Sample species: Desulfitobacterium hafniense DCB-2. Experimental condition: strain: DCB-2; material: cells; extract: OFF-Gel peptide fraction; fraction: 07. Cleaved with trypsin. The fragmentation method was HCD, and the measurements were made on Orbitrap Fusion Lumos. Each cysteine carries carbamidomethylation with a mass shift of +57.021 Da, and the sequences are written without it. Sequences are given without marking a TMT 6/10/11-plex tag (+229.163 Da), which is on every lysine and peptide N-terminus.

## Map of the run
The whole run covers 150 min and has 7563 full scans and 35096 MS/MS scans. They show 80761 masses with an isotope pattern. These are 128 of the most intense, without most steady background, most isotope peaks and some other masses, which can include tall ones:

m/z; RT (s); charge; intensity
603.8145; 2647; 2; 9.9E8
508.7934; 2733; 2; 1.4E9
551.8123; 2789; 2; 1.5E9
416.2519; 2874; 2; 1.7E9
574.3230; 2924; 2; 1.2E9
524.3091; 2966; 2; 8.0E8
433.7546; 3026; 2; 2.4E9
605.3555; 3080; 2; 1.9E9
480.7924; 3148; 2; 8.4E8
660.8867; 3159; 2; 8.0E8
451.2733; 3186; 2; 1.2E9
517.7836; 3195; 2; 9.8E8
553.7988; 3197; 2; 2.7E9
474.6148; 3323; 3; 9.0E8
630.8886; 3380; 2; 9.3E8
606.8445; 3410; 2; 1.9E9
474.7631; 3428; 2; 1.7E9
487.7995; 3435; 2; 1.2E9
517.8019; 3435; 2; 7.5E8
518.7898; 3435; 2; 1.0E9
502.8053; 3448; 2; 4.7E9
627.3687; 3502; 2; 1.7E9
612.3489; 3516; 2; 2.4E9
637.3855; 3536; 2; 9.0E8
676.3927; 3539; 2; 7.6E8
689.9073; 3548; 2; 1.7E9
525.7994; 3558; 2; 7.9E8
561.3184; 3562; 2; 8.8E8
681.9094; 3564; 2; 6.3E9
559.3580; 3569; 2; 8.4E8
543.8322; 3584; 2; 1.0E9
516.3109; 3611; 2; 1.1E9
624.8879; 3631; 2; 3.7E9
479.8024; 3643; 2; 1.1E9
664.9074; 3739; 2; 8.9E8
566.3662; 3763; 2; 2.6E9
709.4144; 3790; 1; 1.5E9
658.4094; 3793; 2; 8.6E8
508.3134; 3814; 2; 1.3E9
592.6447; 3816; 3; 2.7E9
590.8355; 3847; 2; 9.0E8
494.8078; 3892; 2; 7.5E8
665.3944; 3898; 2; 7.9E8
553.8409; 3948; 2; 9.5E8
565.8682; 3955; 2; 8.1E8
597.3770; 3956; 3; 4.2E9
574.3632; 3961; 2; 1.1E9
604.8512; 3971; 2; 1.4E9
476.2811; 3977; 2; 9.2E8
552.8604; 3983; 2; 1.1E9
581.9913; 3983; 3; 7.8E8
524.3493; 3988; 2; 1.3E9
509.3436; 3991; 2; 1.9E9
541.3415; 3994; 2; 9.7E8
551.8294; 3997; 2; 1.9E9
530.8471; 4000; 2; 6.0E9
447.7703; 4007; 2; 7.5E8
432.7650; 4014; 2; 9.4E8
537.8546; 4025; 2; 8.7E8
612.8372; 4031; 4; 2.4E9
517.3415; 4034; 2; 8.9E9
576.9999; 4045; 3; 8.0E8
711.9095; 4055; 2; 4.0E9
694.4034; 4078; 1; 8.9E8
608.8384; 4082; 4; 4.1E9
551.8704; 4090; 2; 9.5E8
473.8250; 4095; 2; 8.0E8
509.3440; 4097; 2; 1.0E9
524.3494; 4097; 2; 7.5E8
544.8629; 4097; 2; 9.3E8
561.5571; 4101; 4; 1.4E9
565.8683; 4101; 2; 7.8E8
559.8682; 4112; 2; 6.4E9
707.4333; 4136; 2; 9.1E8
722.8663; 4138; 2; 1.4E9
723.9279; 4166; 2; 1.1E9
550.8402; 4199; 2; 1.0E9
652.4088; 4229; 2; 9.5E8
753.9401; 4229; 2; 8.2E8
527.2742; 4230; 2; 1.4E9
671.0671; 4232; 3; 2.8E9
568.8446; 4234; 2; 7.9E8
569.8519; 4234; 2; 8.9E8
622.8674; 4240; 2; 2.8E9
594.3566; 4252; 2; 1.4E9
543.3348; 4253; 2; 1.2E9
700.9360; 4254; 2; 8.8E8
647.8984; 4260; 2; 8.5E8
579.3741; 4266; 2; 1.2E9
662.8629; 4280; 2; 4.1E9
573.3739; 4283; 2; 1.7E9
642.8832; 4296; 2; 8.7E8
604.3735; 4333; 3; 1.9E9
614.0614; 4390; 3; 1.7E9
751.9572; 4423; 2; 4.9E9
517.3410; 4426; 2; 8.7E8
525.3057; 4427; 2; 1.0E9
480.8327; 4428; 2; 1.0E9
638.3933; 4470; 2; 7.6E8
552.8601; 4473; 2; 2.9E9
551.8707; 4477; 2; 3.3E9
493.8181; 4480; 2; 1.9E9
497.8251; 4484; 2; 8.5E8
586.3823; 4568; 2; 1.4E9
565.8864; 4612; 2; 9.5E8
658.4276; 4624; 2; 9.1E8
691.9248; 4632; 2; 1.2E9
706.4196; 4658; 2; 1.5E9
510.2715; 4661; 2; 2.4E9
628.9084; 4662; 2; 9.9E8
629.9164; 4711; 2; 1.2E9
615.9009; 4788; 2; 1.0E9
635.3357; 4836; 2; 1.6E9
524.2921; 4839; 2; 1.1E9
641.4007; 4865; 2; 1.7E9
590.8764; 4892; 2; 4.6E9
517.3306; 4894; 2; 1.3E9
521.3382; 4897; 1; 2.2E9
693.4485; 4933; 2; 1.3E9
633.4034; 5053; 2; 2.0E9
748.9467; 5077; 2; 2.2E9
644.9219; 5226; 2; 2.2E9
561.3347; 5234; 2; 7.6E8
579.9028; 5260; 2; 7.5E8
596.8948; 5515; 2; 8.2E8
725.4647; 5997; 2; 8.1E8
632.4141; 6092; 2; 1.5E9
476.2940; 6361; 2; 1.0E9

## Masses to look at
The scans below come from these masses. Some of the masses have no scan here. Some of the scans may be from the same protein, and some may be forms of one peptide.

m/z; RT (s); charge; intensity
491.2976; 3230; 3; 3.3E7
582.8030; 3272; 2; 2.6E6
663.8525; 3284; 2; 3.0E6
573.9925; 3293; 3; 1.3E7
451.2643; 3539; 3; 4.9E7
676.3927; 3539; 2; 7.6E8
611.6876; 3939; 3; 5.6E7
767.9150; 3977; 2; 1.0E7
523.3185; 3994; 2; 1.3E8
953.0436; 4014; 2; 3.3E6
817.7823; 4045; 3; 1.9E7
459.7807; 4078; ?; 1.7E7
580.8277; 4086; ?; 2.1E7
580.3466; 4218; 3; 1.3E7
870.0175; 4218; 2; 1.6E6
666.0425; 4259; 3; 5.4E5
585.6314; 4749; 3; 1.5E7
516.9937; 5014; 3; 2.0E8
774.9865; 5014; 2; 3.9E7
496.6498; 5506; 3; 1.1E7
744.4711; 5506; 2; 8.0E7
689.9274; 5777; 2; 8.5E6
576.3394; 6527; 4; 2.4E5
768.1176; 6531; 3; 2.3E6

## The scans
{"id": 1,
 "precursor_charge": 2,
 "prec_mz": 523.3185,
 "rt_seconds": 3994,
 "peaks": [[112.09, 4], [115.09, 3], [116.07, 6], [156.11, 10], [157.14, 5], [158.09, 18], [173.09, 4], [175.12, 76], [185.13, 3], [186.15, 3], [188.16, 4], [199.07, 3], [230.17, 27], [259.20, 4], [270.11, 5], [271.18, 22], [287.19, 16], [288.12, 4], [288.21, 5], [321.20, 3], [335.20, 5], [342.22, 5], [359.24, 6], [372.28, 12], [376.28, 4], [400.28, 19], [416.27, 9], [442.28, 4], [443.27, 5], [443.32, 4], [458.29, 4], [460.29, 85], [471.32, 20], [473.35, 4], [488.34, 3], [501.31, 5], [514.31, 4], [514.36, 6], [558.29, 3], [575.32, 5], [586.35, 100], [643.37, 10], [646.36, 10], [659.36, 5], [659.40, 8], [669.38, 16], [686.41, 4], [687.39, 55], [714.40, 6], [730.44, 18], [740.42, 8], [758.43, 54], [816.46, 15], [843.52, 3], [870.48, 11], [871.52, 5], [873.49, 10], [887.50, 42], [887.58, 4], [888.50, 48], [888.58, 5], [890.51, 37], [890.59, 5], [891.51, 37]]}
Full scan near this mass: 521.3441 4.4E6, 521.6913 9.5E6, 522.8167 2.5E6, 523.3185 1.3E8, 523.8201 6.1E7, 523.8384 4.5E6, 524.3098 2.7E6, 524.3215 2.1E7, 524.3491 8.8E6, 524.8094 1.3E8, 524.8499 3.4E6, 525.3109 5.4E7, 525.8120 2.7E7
Best candidate: GLADTALR 99%
Protein: DNA-directed RNA polymerase subunit beta' (rpoC, Q250N9)
Annotated peaks: [(586.35, "b4"), (460.29, "y4"), (175.12, "y1"), (687.39, "b5"), (758.43, "b6"), (230.17, "tag ion"), (271.18, "y2-NH3"), (471.32, "b3"), (400.28, "b2"), (158.09, "y1-NH3"), (730.44, "a6"), (669.38, "b5-H2O"), (287.19, "b1"), (372.28, "a2"), (646.36, "y6"), (659.40, "a5"), (740.42, "b6-H2O"), (359.24, "y3"), (288.21, "y2"), (270.11, "int ADT-H2O"), (871.52, "b7"), (575.32, "y5"), (157.14, "int LA-CO"), (342.22, "y3-NH3"), (443.27, "y4-NH3"), (514.31, "p-H2O 2+"), (112.09, "imm. R-NH3"), (259.20, "a1"), (443.32, "a3"), (442.28, "y4-H2O"), (288.12, "int ADT"), (173.09, "int TA"), (843.52, "a7"), (185.13, "int LA"), (558.29, "y5-NH3")]

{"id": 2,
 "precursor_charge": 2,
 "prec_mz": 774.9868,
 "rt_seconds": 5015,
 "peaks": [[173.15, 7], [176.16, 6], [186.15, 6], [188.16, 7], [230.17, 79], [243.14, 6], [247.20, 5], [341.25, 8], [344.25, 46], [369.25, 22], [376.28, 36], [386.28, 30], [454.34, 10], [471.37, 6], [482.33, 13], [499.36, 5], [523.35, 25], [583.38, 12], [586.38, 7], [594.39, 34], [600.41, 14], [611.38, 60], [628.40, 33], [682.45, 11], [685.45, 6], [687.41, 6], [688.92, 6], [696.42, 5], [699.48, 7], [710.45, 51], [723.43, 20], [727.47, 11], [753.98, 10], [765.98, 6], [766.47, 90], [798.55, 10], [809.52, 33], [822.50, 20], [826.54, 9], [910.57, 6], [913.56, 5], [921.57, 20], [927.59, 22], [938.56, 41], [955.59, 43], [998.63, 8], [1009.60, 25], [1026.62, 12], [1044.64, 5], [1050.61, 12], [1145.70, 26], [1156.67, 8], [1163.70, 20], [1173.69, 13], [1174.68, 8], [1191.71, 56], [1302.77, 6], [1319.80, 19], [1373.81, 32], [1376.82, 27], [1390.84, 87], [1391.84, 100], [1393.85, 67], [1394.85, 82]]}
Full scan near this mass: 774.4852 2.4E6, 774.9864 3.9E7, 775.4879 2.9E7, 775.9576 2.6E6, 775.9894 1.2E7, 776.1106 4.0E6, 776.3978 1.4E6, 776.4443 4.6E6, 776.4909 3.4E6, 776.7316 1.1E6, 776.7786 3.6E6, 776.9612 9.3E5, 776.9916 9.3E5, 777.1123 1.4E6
Best candidate: RLEVVEAFK 99%
Protein: DNA-directed RNA polymerase subunit beta' (rpoC, Q250N9)
Annotated peaks: [(766.47, "p-NH3 2+"), (230.17, "tag ion"), (611.38, "b3-NH3"), (710.45, "b4-NH3"), (955.59, "b6"), (938.56, "b6-NH3"), (376.28, "y1"), (594.39, "y3"), (809.52, "b5-NH3"), (628.40, "b3"), (386.28, "b1"), (1145.70, "y8-H2O"), (523.35, "y2"), (1009.60, "b7-NH3"), (927.59, "a6"), (822.50, "y5"), (723.43, "y4"), (921.57, "y6"), (1163.70, "y8"), (600.41, "a3"), (1173.69, "b8"), (482.33, "b2-NH3"), (1026.62, "b7"), (1050.61, "y7"), (727.47, "b4"), (798.55, "a5"), (826.54, "b5"), (998.63, "a7"), (1156.67, "b8-NH3"), (699.48, "a4"), (243.14, "int LE"), (765.98, "p-H2O 2+"), (471.37, "a2"), (499.36, "b2")]

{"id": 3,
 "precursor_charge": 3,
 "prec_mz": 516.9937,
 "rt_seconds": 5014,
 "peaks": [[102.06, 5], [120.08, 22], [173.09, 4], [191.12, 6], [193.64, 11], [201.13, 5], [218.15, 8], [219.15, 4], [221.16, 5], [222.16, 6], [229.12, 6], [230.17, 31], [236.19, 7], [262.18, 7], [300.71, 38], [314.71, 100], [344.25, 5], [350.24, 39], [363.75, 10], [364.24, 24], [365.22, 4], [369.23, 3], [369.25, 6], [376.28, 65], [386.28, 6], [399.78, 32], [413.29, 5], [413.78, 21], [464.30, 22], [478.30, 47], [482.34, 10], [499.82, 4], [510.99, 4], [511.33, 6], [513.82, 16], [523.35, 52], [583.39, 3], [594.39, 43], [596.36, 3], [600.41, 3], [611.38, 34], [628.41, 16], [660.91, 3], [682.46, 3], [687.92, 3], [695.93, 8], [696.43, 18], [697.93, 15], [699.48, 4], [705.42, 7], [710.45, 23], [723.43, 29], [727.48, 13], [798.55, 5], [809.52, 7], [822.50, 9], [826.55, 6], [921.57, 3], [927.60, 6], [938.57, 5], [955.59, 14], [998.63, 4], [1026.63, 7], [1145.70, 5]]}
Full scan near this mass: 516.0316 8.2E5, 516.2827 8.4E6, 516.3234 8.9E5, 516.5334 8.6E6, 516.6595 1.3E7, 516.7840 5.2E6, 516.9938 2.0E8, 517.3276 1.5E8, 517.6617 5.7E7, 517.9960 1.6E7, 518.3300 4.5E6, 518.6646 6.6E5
Same neutral mass as scan 2, at another charge and at about the same time. Shared peaks include scan 2's b6, b7, y1, y2, y3, y4, y5 and y6.
Best candidate: RLEVVEAFK 99%
Protein: DNA-directed RNA polymerase subunit beta' (rpoC, Q250N9)
Annotated peaks: [(314.71, "b3 2+"), (376.28, "y1"), (523.35, "y2"), (478.30, "b6 2+"), (594.39, "y3"), (611.38, "b3-NH3"), (230.17, "tag ion"), (723.43, "y4"), (364.24, "b4 2+"), (710.45, "b4-NH3"), (120.08, "imm. F"), (413.78, "b5 2+"), (628.41, "b3"), (513.82, "b7 2+"), (955.59, "b6"), (727.48, "b4"), (193.64, "b1 2+"), (482.34, "b2-NH3"), (822.50, "y5"), (809.52, "b5-NH3"), (262.18, "y2 2+"), (705.42, "y4-H2O"), (1026.63, "b7"), (229.12, "int EV"), (511.33, "p-H2O 3+ iso1"), (826.55, "b5"), (386.28, "b1"), (927.60, "a6"), (201.13, "int EV-CO"), (798.55, "a5"), (102.06, "imm. E"), (1145.70, "y8-H2O"), (938.57, "b6-NH3"), (699.48, "a4"), (998.63, "a7"), (510.99, "p-H2O 3+"), (921.57, "y6"), (600.41, "a3")]

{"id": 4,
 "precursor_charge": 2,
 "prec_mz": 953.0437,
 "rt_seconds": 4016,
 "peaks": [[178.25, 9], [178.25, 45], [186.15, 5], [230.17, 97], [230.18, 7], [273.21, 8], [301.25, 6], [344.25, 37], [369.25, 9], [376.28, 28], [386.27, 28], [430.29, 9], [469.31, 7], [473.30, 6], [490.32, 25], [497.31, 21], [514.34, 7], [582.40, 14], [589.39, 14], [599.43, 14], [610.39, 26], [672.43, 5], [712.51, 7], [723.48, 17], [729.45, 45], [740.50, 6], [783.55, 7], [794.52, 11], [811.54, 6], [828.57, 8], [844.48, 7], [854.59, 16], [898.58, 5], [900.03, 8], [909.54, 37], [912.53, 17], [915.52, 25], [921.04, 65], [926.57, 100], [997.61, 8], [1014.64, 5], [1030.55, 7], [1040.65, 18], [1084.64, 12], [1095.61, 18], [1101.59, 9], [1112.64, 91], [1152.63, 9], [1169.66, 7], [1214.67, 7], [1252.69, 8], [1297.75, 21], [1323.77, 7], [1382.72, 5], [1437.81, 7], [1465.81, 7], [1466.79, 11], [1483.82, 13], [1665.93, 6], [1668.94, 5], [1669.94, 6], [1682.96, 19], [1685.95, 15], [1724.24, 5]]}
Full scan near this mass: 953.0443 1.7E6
Best candidate: RQILADADGM[+15.9949]VNK 99%
Protein: DNA-directed RNA polymerase subunit beta' (rpoC, Q250N9)
Annotated peaks: [(926.57, "b6"), (230.17, "tag ion"), (1112.64, "b8"), (921.04, "p-CH4SO 2+"), (729.45, "y5-CH4SO"), (909.54, "b6-NH3"), (386.27, "b1"), (376.28, "y1"), (610.39, "b3-NH3"), (490.32, "y2"), (915.52, "y7-CH4SO"), (497.31, "b2-NH3"), (1095.61, "b8-NH3"), (723.48, "b4-NH3"), (589.39, "y3"), (599.43, "a3"), (1084.64, "a8"), (794.52, "b5-NH3"), (1152.63, "b9-NH3"), (1101.59, "y9-CH4SO"), (1252.69, "b10-CH4SO"), (997.61, "b7"), (712.51, "a4"), (844.48, "y6-CH4SO"), (1214.67, "y10-CH4SO"), (1169.66, "b9"), (514.34, "b2"), (1465.81, "b12-CH4SO"), (1030.55, "y8-CH4SO"), (783.55, "a5"), (811.54, "b5"), (740.50, "b4"), (473.30, "y2-NH3"), (898.58, "a6"), (672.43, "y4-CH4SO")]

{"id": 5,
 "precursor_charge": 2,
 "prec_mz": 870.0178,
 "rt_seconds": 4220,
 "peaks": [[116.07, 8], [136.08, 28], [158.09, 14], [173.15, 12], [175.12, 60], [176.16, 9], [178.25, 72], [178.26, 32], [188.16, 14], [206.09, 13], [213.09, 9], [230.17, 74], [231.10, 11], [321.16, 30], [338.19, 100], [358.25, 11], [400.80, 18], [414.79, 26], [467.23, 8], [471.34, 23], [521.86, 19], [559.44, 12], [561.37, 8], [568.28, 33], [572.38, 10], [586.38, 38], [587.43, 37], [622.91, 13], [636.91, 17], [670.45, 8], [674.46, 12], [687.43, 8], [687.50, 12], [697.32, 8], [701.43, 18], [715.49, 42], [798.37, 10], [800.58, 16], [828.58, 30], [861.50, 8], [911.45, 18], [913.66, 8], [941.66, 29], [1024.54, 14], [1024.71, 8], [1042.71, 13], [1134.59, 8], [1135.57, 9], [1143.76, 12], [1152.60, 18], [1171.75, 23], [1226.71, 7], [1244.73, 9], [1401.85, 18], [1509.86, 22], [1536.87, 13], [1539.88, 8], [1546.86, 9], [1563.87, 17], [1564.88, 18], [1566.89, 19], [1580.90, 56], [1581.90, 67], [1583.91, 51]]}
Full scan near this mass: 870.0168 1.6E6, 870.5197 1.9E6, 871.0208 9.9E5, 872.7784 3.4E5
Best candidate: KQLLTETEYR 99%
Protein: DNA-directed RNA polymerase subunit beta' (rpoC, Q250N9)
Annotated peaks: [(338.19, "y2"), (230.17, "tag ion"), (175.12, "y1"), (715.49, "b2"), (586.38, "b6 2+"), (587.43, "b1"), (568.28, "y4"), (828.58, "b3"), (321.16, "y2-NH3"), (941.66, "b4"), (136.08, "imm. Y"), (1171.75, "b6"), (521.86, "b5 2+"), (701.43, "b8 2+"), (911.45, "y7"), (1152.60, "y9"), (1401.85, "b8"), (636.91, "b7 2+"), (800.58, "a3"), (158.09, "y1-NH3"), (1024.54, "y8"), (1042.71, "b5"), (1143.76, "a6"), (687.50, "a2"), (559.44, "a1"), (231.10, "int TE"), (798.37, "y6"), (1135.57, "y9-NH3"), (213.09, "int TE-H2O"), (861.50, "p-NH3 2+"), (913.66, "a4"), (1134.59, "y9-H2O"), (1024.71, "b5-H2O"), (697.32, "y5"), (467.23, "y3")]

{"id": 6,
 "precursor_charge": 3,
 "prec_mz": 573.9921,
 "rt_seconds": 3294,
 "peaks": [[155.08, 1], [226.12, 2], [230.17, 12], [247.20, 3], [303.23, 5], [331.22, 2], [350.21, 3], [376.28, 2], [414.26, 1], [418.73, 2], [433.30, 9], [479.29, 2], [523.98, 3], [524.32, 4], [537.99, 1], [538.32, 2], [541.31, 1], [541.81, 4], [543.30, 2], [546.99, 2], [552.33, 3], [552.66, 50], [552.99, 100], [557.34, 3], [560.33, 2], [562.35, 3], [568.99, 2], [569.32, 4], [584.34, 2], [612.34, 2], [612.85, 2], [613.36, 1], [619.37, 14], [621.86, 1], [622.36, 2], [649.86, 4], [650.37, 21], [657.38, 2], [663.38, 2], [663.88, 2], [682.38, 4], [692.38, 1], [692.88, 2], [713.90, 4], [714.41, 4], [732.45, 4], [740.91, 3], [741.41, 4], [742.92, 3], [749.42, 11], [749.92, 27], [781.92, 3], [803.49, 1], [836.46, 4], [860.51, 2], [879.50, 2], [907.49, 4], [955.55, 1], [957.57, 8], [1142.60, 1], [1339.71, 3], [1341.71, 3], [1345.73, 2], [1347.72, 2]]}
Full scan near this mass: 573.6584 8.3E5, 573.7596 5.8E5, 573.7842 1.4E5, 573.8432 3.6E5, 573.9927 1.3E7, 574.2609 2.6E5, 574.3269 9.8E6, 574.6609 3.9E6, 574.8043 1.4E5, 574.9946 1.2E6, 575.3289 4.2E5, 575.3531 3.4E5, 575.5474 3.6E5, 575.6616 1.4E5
Best candidate: TM[+15.9949]ERPGALGEGK 99%
Protein: DNA-directed RNA polymerase subunit beta' (rpoC, Q250N9)
Annotated peaks: [(552.99, "p-CH4SO 3+ iso1"), (552.66, "p-CH4SO 3+"), (619.37, "y4"), (230.17, "tag ion"), (433.30, "y2"), (957.57, "y8"), (303.23, "a1"), (732.45, "y5"), (557.34, "y9 2+"), (562.35, "y3"), (331.22, "b1"), (543.30, "b3-CH4SO"), (376.28, "y1"), (860.51, "y7"), (479.29, "y8 2+"), (622.36, "y10 2+ iso1"), (621.86, "y10 2+"), (803.49, "y6"), (414.26, "b2-CH4SO")]

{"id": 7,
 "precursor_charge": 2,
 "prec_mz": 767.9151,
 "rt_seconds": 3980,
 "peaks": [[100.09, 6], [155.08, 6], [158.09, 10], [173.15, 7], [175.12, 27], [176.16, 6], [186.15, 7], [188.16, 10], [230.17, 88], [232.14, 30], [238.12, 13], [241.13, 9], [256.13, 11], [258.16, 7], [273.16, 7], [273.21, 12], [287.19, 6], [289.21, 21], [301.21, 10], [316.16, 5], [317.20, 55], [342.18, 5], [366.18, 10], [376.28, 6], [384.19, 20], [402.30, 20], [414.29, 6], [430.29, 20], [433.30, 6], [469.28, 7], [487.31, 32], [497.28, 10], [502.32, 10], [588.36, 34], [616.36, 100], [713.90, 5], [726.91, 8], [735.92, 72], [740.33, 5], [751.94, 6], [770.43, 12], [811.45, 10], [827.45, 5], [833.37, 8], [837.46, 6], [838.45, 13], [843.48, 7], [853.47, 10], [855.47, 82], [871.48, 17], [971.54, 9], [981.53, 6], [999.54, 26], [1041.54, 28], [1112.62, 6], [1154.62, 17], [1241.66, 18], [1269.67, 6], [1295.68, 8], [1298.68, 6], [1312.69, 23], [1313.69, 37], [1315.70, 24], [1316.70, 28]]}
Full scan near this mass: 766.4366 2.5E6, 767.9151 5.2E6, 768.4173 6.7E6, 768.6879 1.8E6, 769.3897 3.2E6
Best candidate: SIGEPGTQLTM[+15.9949]R 99%
Protein: DNA-directed RNA polymerase subunit beta' (rpoC, Q250N9)
Annotated peaks: [(616.36, "b4"), (230.17, "tag ion"), (855.47, "y8-CH4SO"), (735.92, "p-CH4SO 2+"), (317.20, "b1"), (588.36, "a4"), (487.31, "b3"), (1041.54, "y10-CH4SO"), (175.12, "y1"), (999.54, "b8"), (289.21, "a1"), (384.19, "int PGTQ"), (430.29, "b2"), (402.30, "a2"), (1154.62, "y11-CH4SO"), (871.48, "b7"), (238.12, "int PGT-H2O"), (770.43, "b6"), (256.13, "int PGT"), (158.09, "y1-NH3"), (853.47, "b7-H2O"), (497.28, "int PGTQL"), (971.54, "a8"), (258.16, "y2-CH4SO"), (843.48, "a7"), (981.53, "b8-H2O"), (1112.62, "b9")]

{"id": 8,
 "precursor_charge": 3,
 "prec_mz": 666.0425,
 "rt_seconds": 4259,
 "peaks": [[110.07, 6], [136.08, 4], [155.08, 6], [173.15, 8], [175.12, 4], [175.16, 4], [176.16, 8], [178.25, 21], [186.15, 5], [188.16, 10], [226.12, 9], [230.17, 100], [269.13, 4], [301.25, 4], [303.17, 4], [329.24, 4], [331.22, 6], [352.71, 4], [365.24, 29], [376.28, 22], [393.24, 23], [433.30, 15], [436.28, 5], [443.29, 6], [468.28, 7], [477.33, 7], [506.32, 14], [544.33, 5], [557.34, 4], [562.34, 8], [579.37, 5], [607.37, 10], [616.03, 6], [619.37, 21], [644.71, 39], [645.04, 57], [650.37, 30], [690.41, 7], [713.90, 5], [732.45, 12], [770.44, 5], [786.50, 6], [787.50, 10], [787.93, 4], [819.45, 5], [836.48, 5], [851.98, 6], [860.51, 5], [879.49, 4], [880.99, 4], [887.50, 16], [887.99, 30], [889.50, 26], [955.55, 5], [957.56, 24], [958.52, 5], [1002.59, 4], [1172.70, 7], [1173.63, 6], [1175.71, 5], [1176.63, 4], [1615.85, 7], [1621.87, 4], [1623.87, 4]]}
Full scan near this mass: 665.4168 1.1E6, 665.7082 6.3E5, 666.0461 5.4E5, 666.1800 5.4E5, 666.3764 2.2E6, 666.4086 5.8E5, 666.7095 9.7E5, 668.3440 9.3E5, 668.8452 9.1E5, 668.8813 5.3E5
Relative to scan 6, this peptide measures about 276.15 Da heavier. Shared peaks include that scan's y1, y2, y3, y4, y5, y7, y8 and y9 2+. Shifted by that mass: scan 6's b1 to 607.37 (b3 here).
Best candidate: YLTM[+15.9949]ERPGALGEGK 90%; or YLTMERP[+15.9949]GALGEGK 5%
Same sequence; the site is what is uncertain.
Protein: DNA-directed RNA polymerase subunit beta' (rpoC, Q250N9)
Annotated peaks, taking the likeliest candidate: [(230.17, "tag ion"), (645.04, "p-CH4SO 3+ iso1"), (644.71, "p-CH4SO 3+"), (365.24, "a1"), (957.56, "y8"), (393.24, "b1"), (376.28, "y1"), (619.37, "y4"), (433.30, "y2"), (506.32, "b2"), (732.45, "y5"), (607.37, "b3"), (226.12, "int PGA"), (562.34, "y3"), (690.41, "b4-CH4SO"), (819.45, "b5-CH4SO"), (579.37, "a3"), (544.33, "y3-H2O"), (860.51, "y7"), (557.34, "y9 2+"), (136.08, "imm. Y")]

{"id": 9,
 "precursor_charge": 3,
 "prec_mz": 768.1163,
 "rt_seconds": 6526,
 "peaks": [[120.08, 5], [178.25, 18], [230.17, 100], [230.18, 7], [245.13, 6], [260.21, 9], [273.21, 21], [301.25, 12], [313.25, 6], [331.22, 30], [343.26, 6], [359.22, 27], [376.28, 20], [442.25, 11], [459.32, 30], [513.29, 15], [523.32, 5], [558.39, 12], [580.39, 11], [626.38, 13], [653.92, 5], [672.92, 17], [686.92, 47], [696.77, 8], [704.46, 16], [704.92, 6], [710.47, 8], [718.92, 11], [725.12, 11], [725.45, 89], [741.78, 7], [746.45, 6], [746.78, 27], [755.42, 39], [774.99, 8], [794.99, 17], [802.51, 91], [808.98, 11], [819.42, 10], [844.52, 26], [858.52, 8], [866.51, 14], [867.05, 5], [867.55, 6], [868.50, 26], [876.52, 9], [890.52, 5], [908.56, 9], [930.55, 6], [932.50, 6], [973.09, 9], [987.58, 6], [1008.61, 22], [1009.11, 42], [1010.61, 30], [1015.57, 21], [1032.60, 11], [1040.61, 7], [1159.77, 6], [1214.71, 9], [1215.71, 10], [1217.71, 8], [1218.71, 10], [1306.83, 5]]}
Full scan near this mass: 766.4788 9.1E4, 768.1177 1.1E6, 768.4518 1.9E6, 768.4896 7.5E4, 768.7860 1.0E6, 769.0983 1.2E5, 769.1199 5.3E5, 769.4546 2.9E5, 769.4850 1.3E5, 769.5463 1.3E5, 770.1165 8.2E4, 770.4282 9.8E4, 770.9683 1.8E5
Best candidate: EM[+15.9949]ALELFKPFVM[+15.9949]K 90%
Protein: DNA-directed RNA polymerase subunit beta' (rpoC, Q250N9)
Annotated peaks: [(230.17, "tag ion"), (802.51, "y5-CH4SO"), (755.42, "b5-CH4SO"), (459.32, "y2-CH4SO"), (331.22, "a1"), (359.22, "b1"), (746.78, "p-CH4SO 3+"), (868.50, "b6-CH4SO"), (1015.57, "b7-CH4SO"), (376.28, "y1"), (513.29, "b3-CH4SO"), (866.51, "y5"), (626.38, "b4-CH4SO"), (558.39, "y3-CH4SO"), (442.25, "b2-CH4SO"), (718.92, "b8 2+"), (819.42, "b5"), (1159.77, "y6-CH4SO"), (932.50, "b6"), (1306.83, "y7-CH4SO"), (890.52, "b11 2+"), (120.08, "imm. F"), (523.32, "y2")]

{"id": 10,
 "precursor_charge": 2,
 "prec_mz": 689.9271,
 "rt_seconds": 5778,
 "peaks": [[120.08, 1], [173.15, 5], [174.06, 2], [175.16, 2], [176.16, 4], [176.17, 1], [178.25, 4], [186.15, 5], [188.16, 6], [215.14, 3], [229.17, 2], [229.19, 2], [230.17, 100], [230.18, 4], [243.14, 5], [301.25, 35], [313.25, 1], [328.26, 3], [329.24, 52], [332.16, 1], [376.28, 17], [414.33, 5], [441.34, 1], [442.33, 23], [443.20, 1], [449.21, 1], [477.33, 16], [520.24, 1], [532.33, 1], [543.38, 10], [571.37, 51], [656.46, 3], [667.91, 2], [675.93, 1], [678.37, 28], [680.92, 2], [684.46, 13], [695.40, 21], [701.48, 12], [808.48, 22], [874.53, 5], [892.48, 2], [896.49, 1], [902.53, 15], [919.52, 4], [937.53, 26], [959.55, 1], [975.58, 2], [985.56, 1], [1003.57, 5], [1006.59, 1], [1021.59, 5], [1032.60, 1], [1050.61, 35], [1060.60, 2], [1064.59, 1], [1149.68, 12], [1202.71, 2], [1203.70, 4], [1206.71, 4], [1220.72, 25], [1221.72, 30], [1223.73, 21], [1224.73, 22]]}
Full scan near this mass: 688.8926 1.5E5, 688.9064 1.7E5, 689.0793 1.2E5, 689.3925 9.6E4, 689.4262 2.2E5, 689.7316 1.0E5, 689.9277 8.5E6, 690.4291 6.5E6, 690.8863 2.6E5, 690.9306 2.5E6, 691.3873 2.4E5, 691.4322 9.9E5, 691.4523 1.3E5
Best candidate: VIEIW[+31.9898]TK 90%
Protein: a variant or close relative of DNA-directed RNA polymerase subunit beta' (rpoC, Q250N9)
Annotated peaks: [(230.17, "tag ion"), (329.24, "b1"), (571.37, "b3"), (1050.61, "y6"), (301.25, "a1"), (678.37, "y3-NH3"), (937.53, "y5"), (442.33, "b2"), (808.48, "y4"), (695.40, "y3"), (376.28, "y1"), (477.33, "y2"), (902.53, "b5"), (684.46, "b4"), (543.38, "a3"), (243.14, "int IE"), (414.33, "a2"), (1003.57, "b6"), (874.53, "a5"), (919.52, "y5-H2O"), (215.14, "int IE-CO"), (656.46, "a4"), (680.92, "p-H2O 2+"), (975.58, "a6"), (332.16, "int IW[+31.9898]"), (985.56, "b6-H2O"), (1032.60, "y6-H2O")]

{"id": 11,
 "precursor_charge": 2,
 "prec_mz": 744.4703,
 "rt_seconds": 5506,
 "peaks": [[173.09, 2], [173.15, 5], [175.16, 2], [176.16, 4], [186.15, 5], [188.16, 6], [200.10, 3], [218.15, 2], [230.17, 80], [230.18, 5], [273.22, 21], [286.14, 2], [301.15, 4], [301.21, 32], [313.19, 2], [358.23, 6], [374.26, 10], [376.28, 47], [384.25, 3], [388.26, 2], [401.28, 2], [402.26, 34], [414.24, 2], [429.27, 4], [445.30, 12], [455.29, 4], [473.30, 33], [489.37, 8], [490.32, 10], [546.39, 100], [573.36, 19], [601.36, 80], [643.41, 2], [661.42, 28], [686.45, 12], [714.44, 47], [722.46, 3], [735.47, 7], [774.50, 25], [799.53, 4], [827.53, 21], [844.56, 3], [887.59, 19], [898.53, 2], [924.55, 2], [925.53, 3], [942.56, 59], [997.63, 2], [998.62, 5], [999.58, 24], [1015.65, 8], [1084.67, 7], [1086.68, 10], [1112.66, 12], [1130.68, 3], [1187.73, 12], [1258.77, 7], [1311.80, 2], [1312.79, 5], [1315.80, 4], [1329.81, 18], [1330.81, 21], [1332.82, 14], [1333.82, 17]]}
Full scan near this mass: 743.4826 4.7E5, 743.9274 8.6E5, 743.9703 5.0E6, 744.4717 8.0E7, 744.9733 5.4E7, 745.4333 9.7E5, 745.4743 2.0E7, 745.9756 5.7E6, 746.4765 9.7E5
Best candidate: ATAQLLDGIK 99%
Protein: DNA-directed RNA polymerase subunit beta' (rpoC, Q250N9)
Annotated peaks: [(546.39, "y3"), (230.17, "tag ion"), (601.36, "b4"), (942.56, "b7"), (714.44, "b5"), (376.28, "y1"), (402.26, "b2"), (473.30, "b3"), (301.21, "b1"), (661.42, "y4"), (774.50, "y5"), (999.58, "b8"), (273.22, "a1"), (827.53, "b6"), (573.36, "a4"), (887.59, "y6"), (686.45, "a5"), (445.30, "a3"), (1112.66, "b9"), (1187.73, "y9"), (374.26, "a2"), (1086.68, "y8"), (489.37, "y2"), (1015.65, "y7"), (1084.67, "a9"), (735.47, "p-H2O 2+"), (998.62, "y7-NH3"), (301.15, "int TAQ"), (799.53, "a6"), (455.29, "b3-H2O"), (200.10, "int AQ"), (925.53, "b7-NH3"), (384.25, "b2-H2O"), (414.24, "int TAQL"), (924.55, "b7-H2O"), (997.63, "y7-H2O"), (313.19, "int AQL"), (286.14, "int LDG"), (643.41, "y4-H2O"), (173.09, "int TA")]

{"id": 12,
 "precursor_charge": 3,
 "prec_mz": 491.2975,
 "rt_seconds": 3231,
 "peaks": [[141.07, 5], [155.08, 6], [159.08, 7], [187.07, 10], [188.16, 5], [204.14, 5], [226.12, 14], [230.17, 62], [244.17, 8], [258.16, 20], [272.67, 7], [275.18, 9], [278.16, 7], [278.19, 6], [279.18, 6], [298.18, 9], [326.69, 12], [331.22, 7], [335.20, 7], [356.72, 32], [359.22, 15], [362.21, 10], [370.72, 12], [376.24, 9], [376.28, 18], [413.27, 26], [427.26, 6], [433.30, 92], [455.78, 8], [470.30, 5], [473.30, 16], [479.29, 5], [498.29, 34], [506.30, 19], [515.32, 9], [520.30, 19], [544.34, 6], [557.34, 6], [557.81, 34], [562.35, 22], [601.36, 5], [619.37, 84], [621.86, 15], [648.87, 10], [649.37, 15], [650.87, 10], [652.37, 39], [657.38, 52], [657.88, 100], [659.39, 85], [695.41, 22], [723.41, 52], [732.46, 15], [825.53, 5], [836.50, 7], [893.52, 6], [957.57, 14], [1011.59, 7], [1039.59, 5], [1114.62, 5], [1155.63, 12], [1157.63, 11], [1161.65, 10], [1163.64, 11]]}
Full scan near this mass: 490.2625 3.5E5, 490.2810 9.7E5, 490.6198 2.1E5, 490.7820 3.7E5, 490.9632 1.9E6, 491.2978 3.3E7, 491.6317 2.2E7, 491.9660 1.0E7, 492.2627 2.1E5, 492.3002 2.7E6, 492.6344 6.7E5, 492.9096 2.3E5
Compared with scan 6, the neutral mass is about 248.08 Da lighter. Recurring here: scan 6's y1, y2, y3, y4, y5, y8, y8 2+ and y9 2+.
Best candidate: ERPGALGEGK 99%
Protein: DNA-directed RNA polymerase subunit beta' (rpoC, Q250N9)
Annotated peaks: [(433.30, "y2"), (619.37, "y4"), (230.17, "tag ion"), (723.41, "b5-NH3"), (652.37, "b4-NH3"), (498.29, "b2-NH3"), (562.35, "y3"), (258.16, "b2 2+"), (520.30, "b8 2+"), (376.28, "y1"), (359.22, "b1"), (732.46, "y5"), (957.57, "y8"), (226.12, "int PGA"), (326.69, "b4-NH3 2+"), (370.72, "b5 2+"), (362.21, "b5-NH3 2+"), (187.07, "int GE"), (515.32, "b2"), (298.18, "b3-NH3 2+"), (455.78, "b7 2+"), (335.20, "b4 2+"), (272.67, "y3-H2O 2+"), (159.08, "int GE-CO"), (331.22, "a1"), (1011.59, "a8"), (836.50, "b6-NH3"), (557.34, "y9 2+"), (893.52, "b7-NH3"), (427.26, "b6 2+"), (155.08, "int PG"), (544.34, "y3-H2O"), (1039.59, "b8"), (601.36, "y4-H2O"), (479.29, "y8 2+")]

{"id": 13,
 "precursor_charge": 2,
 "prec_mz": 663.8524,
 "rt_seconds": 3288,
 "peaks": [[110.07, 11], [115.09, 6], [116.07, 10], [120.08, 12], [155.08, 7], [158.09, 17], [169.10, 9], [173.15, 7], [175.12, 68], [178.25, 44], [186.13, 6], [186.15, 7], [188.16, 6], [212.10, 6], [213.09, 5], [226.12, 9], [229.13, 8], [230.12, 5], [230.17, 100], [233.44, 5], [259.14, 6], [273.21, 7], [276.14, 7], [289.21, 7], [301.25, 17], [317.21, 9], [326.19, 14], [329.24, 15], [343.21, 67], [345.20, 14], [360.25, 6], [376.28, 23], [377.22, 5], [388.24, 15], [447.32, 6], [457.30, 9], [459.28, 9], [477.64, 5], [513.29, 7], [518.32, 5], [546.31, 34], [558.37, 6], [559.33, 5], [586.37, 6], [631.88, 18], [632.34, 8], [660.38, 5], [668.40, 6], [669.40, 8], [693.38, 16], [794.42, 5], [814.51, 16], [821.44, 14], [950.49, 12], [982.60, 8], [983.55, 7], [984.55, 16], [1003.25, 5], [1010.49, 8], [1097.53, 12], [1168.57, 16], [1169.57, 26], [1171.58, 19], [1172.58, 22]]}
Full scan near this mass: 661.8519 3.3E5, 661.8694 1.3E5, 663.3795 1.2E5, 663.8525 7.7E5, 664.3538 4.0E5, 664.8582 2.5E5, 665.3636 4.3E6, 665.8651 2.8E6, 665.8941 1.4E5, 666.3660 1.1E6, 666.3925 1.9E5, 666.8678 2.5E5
Best candidate: SAASFQETTR 99%
Protein: DNA-directed RNA polymerase subunit beta' (rpoC, Q250N9)
Annotated peaks: [(230.17, "tag ion"), (175.12, "y1"), (546.31, "b4"), (158.09, "y1-NH3"), (693.38, "b5"), (388.24, "b2"), (821.44, "b6"), (120.08, "imm. F"), (950.49, "b7"), (459.28, "b3"), (317.21, "b1"), (1010.49, "y9"), (289.21, "a1"), (212.10, "int AAS-H2O"), (259.14, "y2-NH3"), (360.25, "a2"), (518.32, "a4"), (377.22, "y3"), (230.12, "int AAS")]

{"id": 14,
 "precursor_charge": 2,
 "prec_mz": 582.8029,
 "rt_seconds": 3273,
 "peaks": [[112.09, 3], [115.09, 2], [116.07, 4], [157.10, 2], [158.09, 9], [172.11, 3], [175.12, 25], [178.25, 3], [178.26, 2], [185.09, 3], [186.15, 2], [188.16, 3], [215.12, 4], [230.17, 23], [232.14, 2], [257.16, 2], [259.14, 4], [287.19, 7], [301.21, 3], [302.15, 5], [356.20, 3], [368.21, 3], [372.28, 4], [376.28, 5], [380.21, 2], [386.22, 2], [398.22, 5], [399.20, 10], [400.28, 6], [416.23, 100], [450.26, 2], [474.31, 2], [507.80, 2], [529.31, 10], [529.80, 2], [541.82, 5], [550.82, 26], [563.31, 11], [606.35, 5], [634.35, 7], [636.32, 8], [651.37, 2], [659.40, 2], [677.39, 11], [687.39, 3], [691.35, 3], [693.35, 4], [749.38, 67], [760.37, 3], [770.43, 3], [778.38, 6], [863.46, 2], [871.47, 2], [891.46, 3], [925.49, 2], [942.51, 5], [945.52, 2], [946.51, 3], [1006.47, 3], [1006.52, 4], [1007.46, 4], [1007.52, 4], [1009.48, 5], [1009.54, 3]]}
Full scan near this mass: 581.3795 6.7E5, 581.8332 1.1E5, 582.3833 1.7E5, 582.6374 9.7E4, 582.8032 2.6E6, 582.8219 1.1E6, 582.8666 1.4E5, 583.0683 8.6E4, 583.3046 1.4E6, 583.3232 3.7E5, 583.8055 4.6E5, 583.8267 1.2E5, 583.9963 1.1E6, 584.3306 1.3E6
Best candidate: GLM[+31.9898]ADPSGR 90%
Protein: DNA-directed RNA polymerase subunit beta' (rpoC, Q250N9)
Annotated peaks: [(416.23, "y4"), (749.38, "b5"), (175.12, "y1"), (230.17, "tag ion"), (563.31, "b3"), (399.20, "y4-NH3"), (158.09, "y1-NH3"), (287.19, "b1"), (634.35, "b4"), (400.28, "b2"), (398.22, "y4-H2O"), (606.35, "a4"), (302.15, "y3-NH3"), (215.12, "y2-NH3"), (372.28, "a2"), (185.09, "int PS"), (112.09, "imm. R-NH3"), (232.14, "y2"), (157.10, "int PS-CO")]

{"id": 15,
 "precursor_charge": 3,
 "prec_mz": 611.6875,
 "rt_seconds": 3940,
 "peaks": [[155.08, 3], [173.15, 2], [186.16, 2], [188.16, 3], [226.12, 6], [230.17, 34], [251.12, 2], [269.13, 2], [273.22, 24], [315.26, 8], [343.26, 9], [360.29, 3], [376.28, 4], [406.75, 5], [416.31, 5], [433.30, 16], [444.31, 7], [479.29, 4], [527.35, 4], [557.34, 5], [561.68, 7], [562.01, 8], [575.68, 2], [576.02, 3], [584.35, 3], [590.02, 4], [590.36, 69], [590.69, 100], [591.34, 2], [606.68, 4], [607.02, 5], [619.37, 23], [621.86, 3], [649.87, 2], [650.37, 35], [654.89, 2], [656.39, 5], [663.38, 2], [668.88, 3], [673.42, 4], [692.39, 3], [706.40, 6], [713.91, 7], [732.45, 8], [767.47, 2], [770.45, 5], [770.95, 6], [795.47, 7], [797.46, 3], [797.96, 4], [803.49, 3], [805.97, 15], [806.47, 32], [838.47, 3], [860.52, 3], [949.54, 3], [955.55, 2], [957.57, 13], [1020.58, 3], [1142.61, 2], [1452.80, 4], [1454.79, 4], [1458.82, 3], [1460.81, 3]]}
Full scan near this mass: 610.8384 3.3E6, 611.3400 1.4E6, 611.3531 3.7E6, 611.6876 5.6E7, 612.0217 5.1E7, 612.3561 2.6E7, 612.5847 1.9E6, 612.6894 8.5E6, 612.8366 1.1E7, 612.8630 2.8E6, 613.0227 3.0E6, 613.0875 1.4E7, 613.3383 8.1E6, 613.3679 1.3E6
Compared with scan 6, this peptide measures about 113.09 Da heavier. The peaks in common include scan 6's y4, y5, y6, y7, y8, y8 2+, y9 2+ and y10 2+. Moved by the same mass: scan 6's b1 to 444.31 (b2 here).
Best candidate: LTM[+15.9949]ERPGALGEGK 99%
Protein: DNA-directed RNA polymerase subunit beta' (rpoC, Q250N9)
Annotated peaks: [(590.69, "p-CH4SO 3+ iso1"), (590.36, "p-CH4SO 3+"), (230.17, "tag ion"), (619.37, "y4"), (433.30, "y2"), (957.57, "y8"), (343.26, "b1"), (315.26, "a1"), (732.45, "y5"), (444.31, "b2"), (416.31, "a2"), (557.34, "y9 2+"), (656.39, "b4-CH4SO"), (527.35, "b3-CH4SO"), (376.28, "y1"), (479.29, "y8 2+"), (621.86, "y10 2+"), (860.52, "y7"), (803.49, "y6"), (591.34, "b3")]

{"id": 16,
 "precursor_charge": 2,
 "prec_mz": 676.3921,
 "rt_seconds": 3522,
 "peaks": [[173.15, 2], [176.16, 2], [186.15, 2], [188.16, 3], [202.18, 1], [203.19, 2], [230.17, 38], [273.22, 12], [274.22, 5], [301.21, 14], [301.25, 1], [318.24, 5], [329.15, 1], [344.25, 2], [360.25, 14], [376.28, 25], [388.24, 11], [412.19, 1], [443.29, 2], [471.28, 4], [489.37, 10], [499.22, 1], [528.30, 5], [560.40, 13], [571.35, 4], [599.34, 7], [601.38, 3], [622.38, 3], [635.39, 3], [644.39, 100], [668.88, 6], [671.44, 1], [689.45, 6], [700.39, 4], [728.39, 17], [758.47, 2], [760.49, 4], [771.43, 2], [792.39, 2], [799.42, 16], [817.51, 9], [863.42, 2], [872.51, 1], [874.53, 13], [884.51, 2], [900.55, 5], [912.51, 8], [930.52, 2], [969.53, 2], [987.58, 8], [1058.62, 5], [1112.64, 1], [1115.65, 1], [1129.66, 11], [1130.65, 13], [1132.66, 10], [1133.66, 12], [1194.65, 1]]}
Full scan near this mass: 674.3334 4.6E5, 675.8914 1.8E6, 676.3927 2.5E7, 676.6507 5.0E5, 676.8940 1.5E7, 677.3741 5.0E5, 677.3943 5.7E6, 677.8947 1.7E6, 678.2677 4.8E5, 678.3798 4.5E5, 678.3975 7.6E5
Best candidate: ASM[+15.9949]GAEAIK 99%
Protein: DNA-directed RNA polymerase subunit beta' (rpoC, Q250N9)
Annotated peaks: [(644.39, "p-CH4SO 2+"), (230.17, "tag ion"), (376.28, "y1"), (728.39, "b6-CH4SO"), (799.42, "b7-CH4SO"), (360.25, "a2"), (301.21, "b1"), (560.40, "y3"), (273.22, "a1"), (388.24, "b2"), (489.37, "y2"), (817.51, "y6"), (987.58, "y8-CH4SO"), (912.51, "b8-CH4SO"), (599.34, "b5-CH4SO"), (689.45, "y4"), (528.30, "b4-CH4SO"), (900.55, "y7-CH4SO"), (471.28, "b3-CH4SO"), (760.49, "y5"), (792.39, "b6"), (863.42, "b7"), (329.15, "int GAEA"), (671.44, "y4-H2O")]

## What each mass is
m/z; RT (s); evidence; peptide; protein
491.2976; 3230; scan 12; ERPGALGEGK; rpoC
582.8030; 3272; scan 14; GLM[+31.9898]ADPSGR; rpoC
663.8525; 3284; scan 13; SAASFQETTR; rpoC
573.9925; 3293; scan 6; TM[+15.9949]ERPGALGEGK; rpoC
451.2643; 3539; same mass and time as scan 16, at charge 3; ASM[+15.9949]GAEAIK; rpoC
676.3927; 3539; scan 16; ASM[+15.9949]GAEAIK; rpoC
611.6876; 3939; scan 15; LTM[+15.9949]ERPGALGEGK; rpoC
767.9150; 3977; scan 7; SIGEPGTQLTM[+15.9949]R; rpoC
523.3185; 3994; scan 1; GLADTALR; rpoC
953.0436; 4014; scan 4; RQILADADGM[+15.9949]VNK; rpoC
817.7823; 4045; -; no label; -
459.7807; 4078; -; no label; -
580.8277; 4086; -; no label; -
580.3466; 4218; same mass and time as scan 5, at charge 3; KQLLTETEYR; rpoC
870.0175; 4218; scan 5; KQLLTETEYR; rpoC
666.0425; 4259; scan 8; YLTM[+15.9949]ERPGALGEGK (site uncertain); rpoC
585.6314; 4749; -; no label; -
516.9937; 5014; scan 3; RLEVVEAFK; rpoC
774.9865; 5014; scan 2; RLEVVEAFK; rpoC
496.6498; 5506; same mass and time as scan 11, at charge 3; ATAQLLDGIK; rpoC
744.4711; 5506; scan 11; ATAQLLDGIK; rpoC
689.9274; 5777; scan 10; VIEIW[+31.9898]TK; a variant or close relative of rpoC
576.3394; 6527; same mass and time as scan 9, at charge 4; EM[+15.9949]ALELFKPFVM[+15.9949]K; rpoC
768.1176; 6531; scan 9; EM[+15.9949]ALELFKPFVM[+15.9949]K; rpoC

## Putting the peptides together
- Scans 1, 2, 3, 4, 5, 6, 7, 8, 9, 10, 11, 12, 13, 14, 15 and 16: 15 peptides of DNA-directed RNA polymerase subunit beta' (rpoC, Q250N9) or of its close relatives.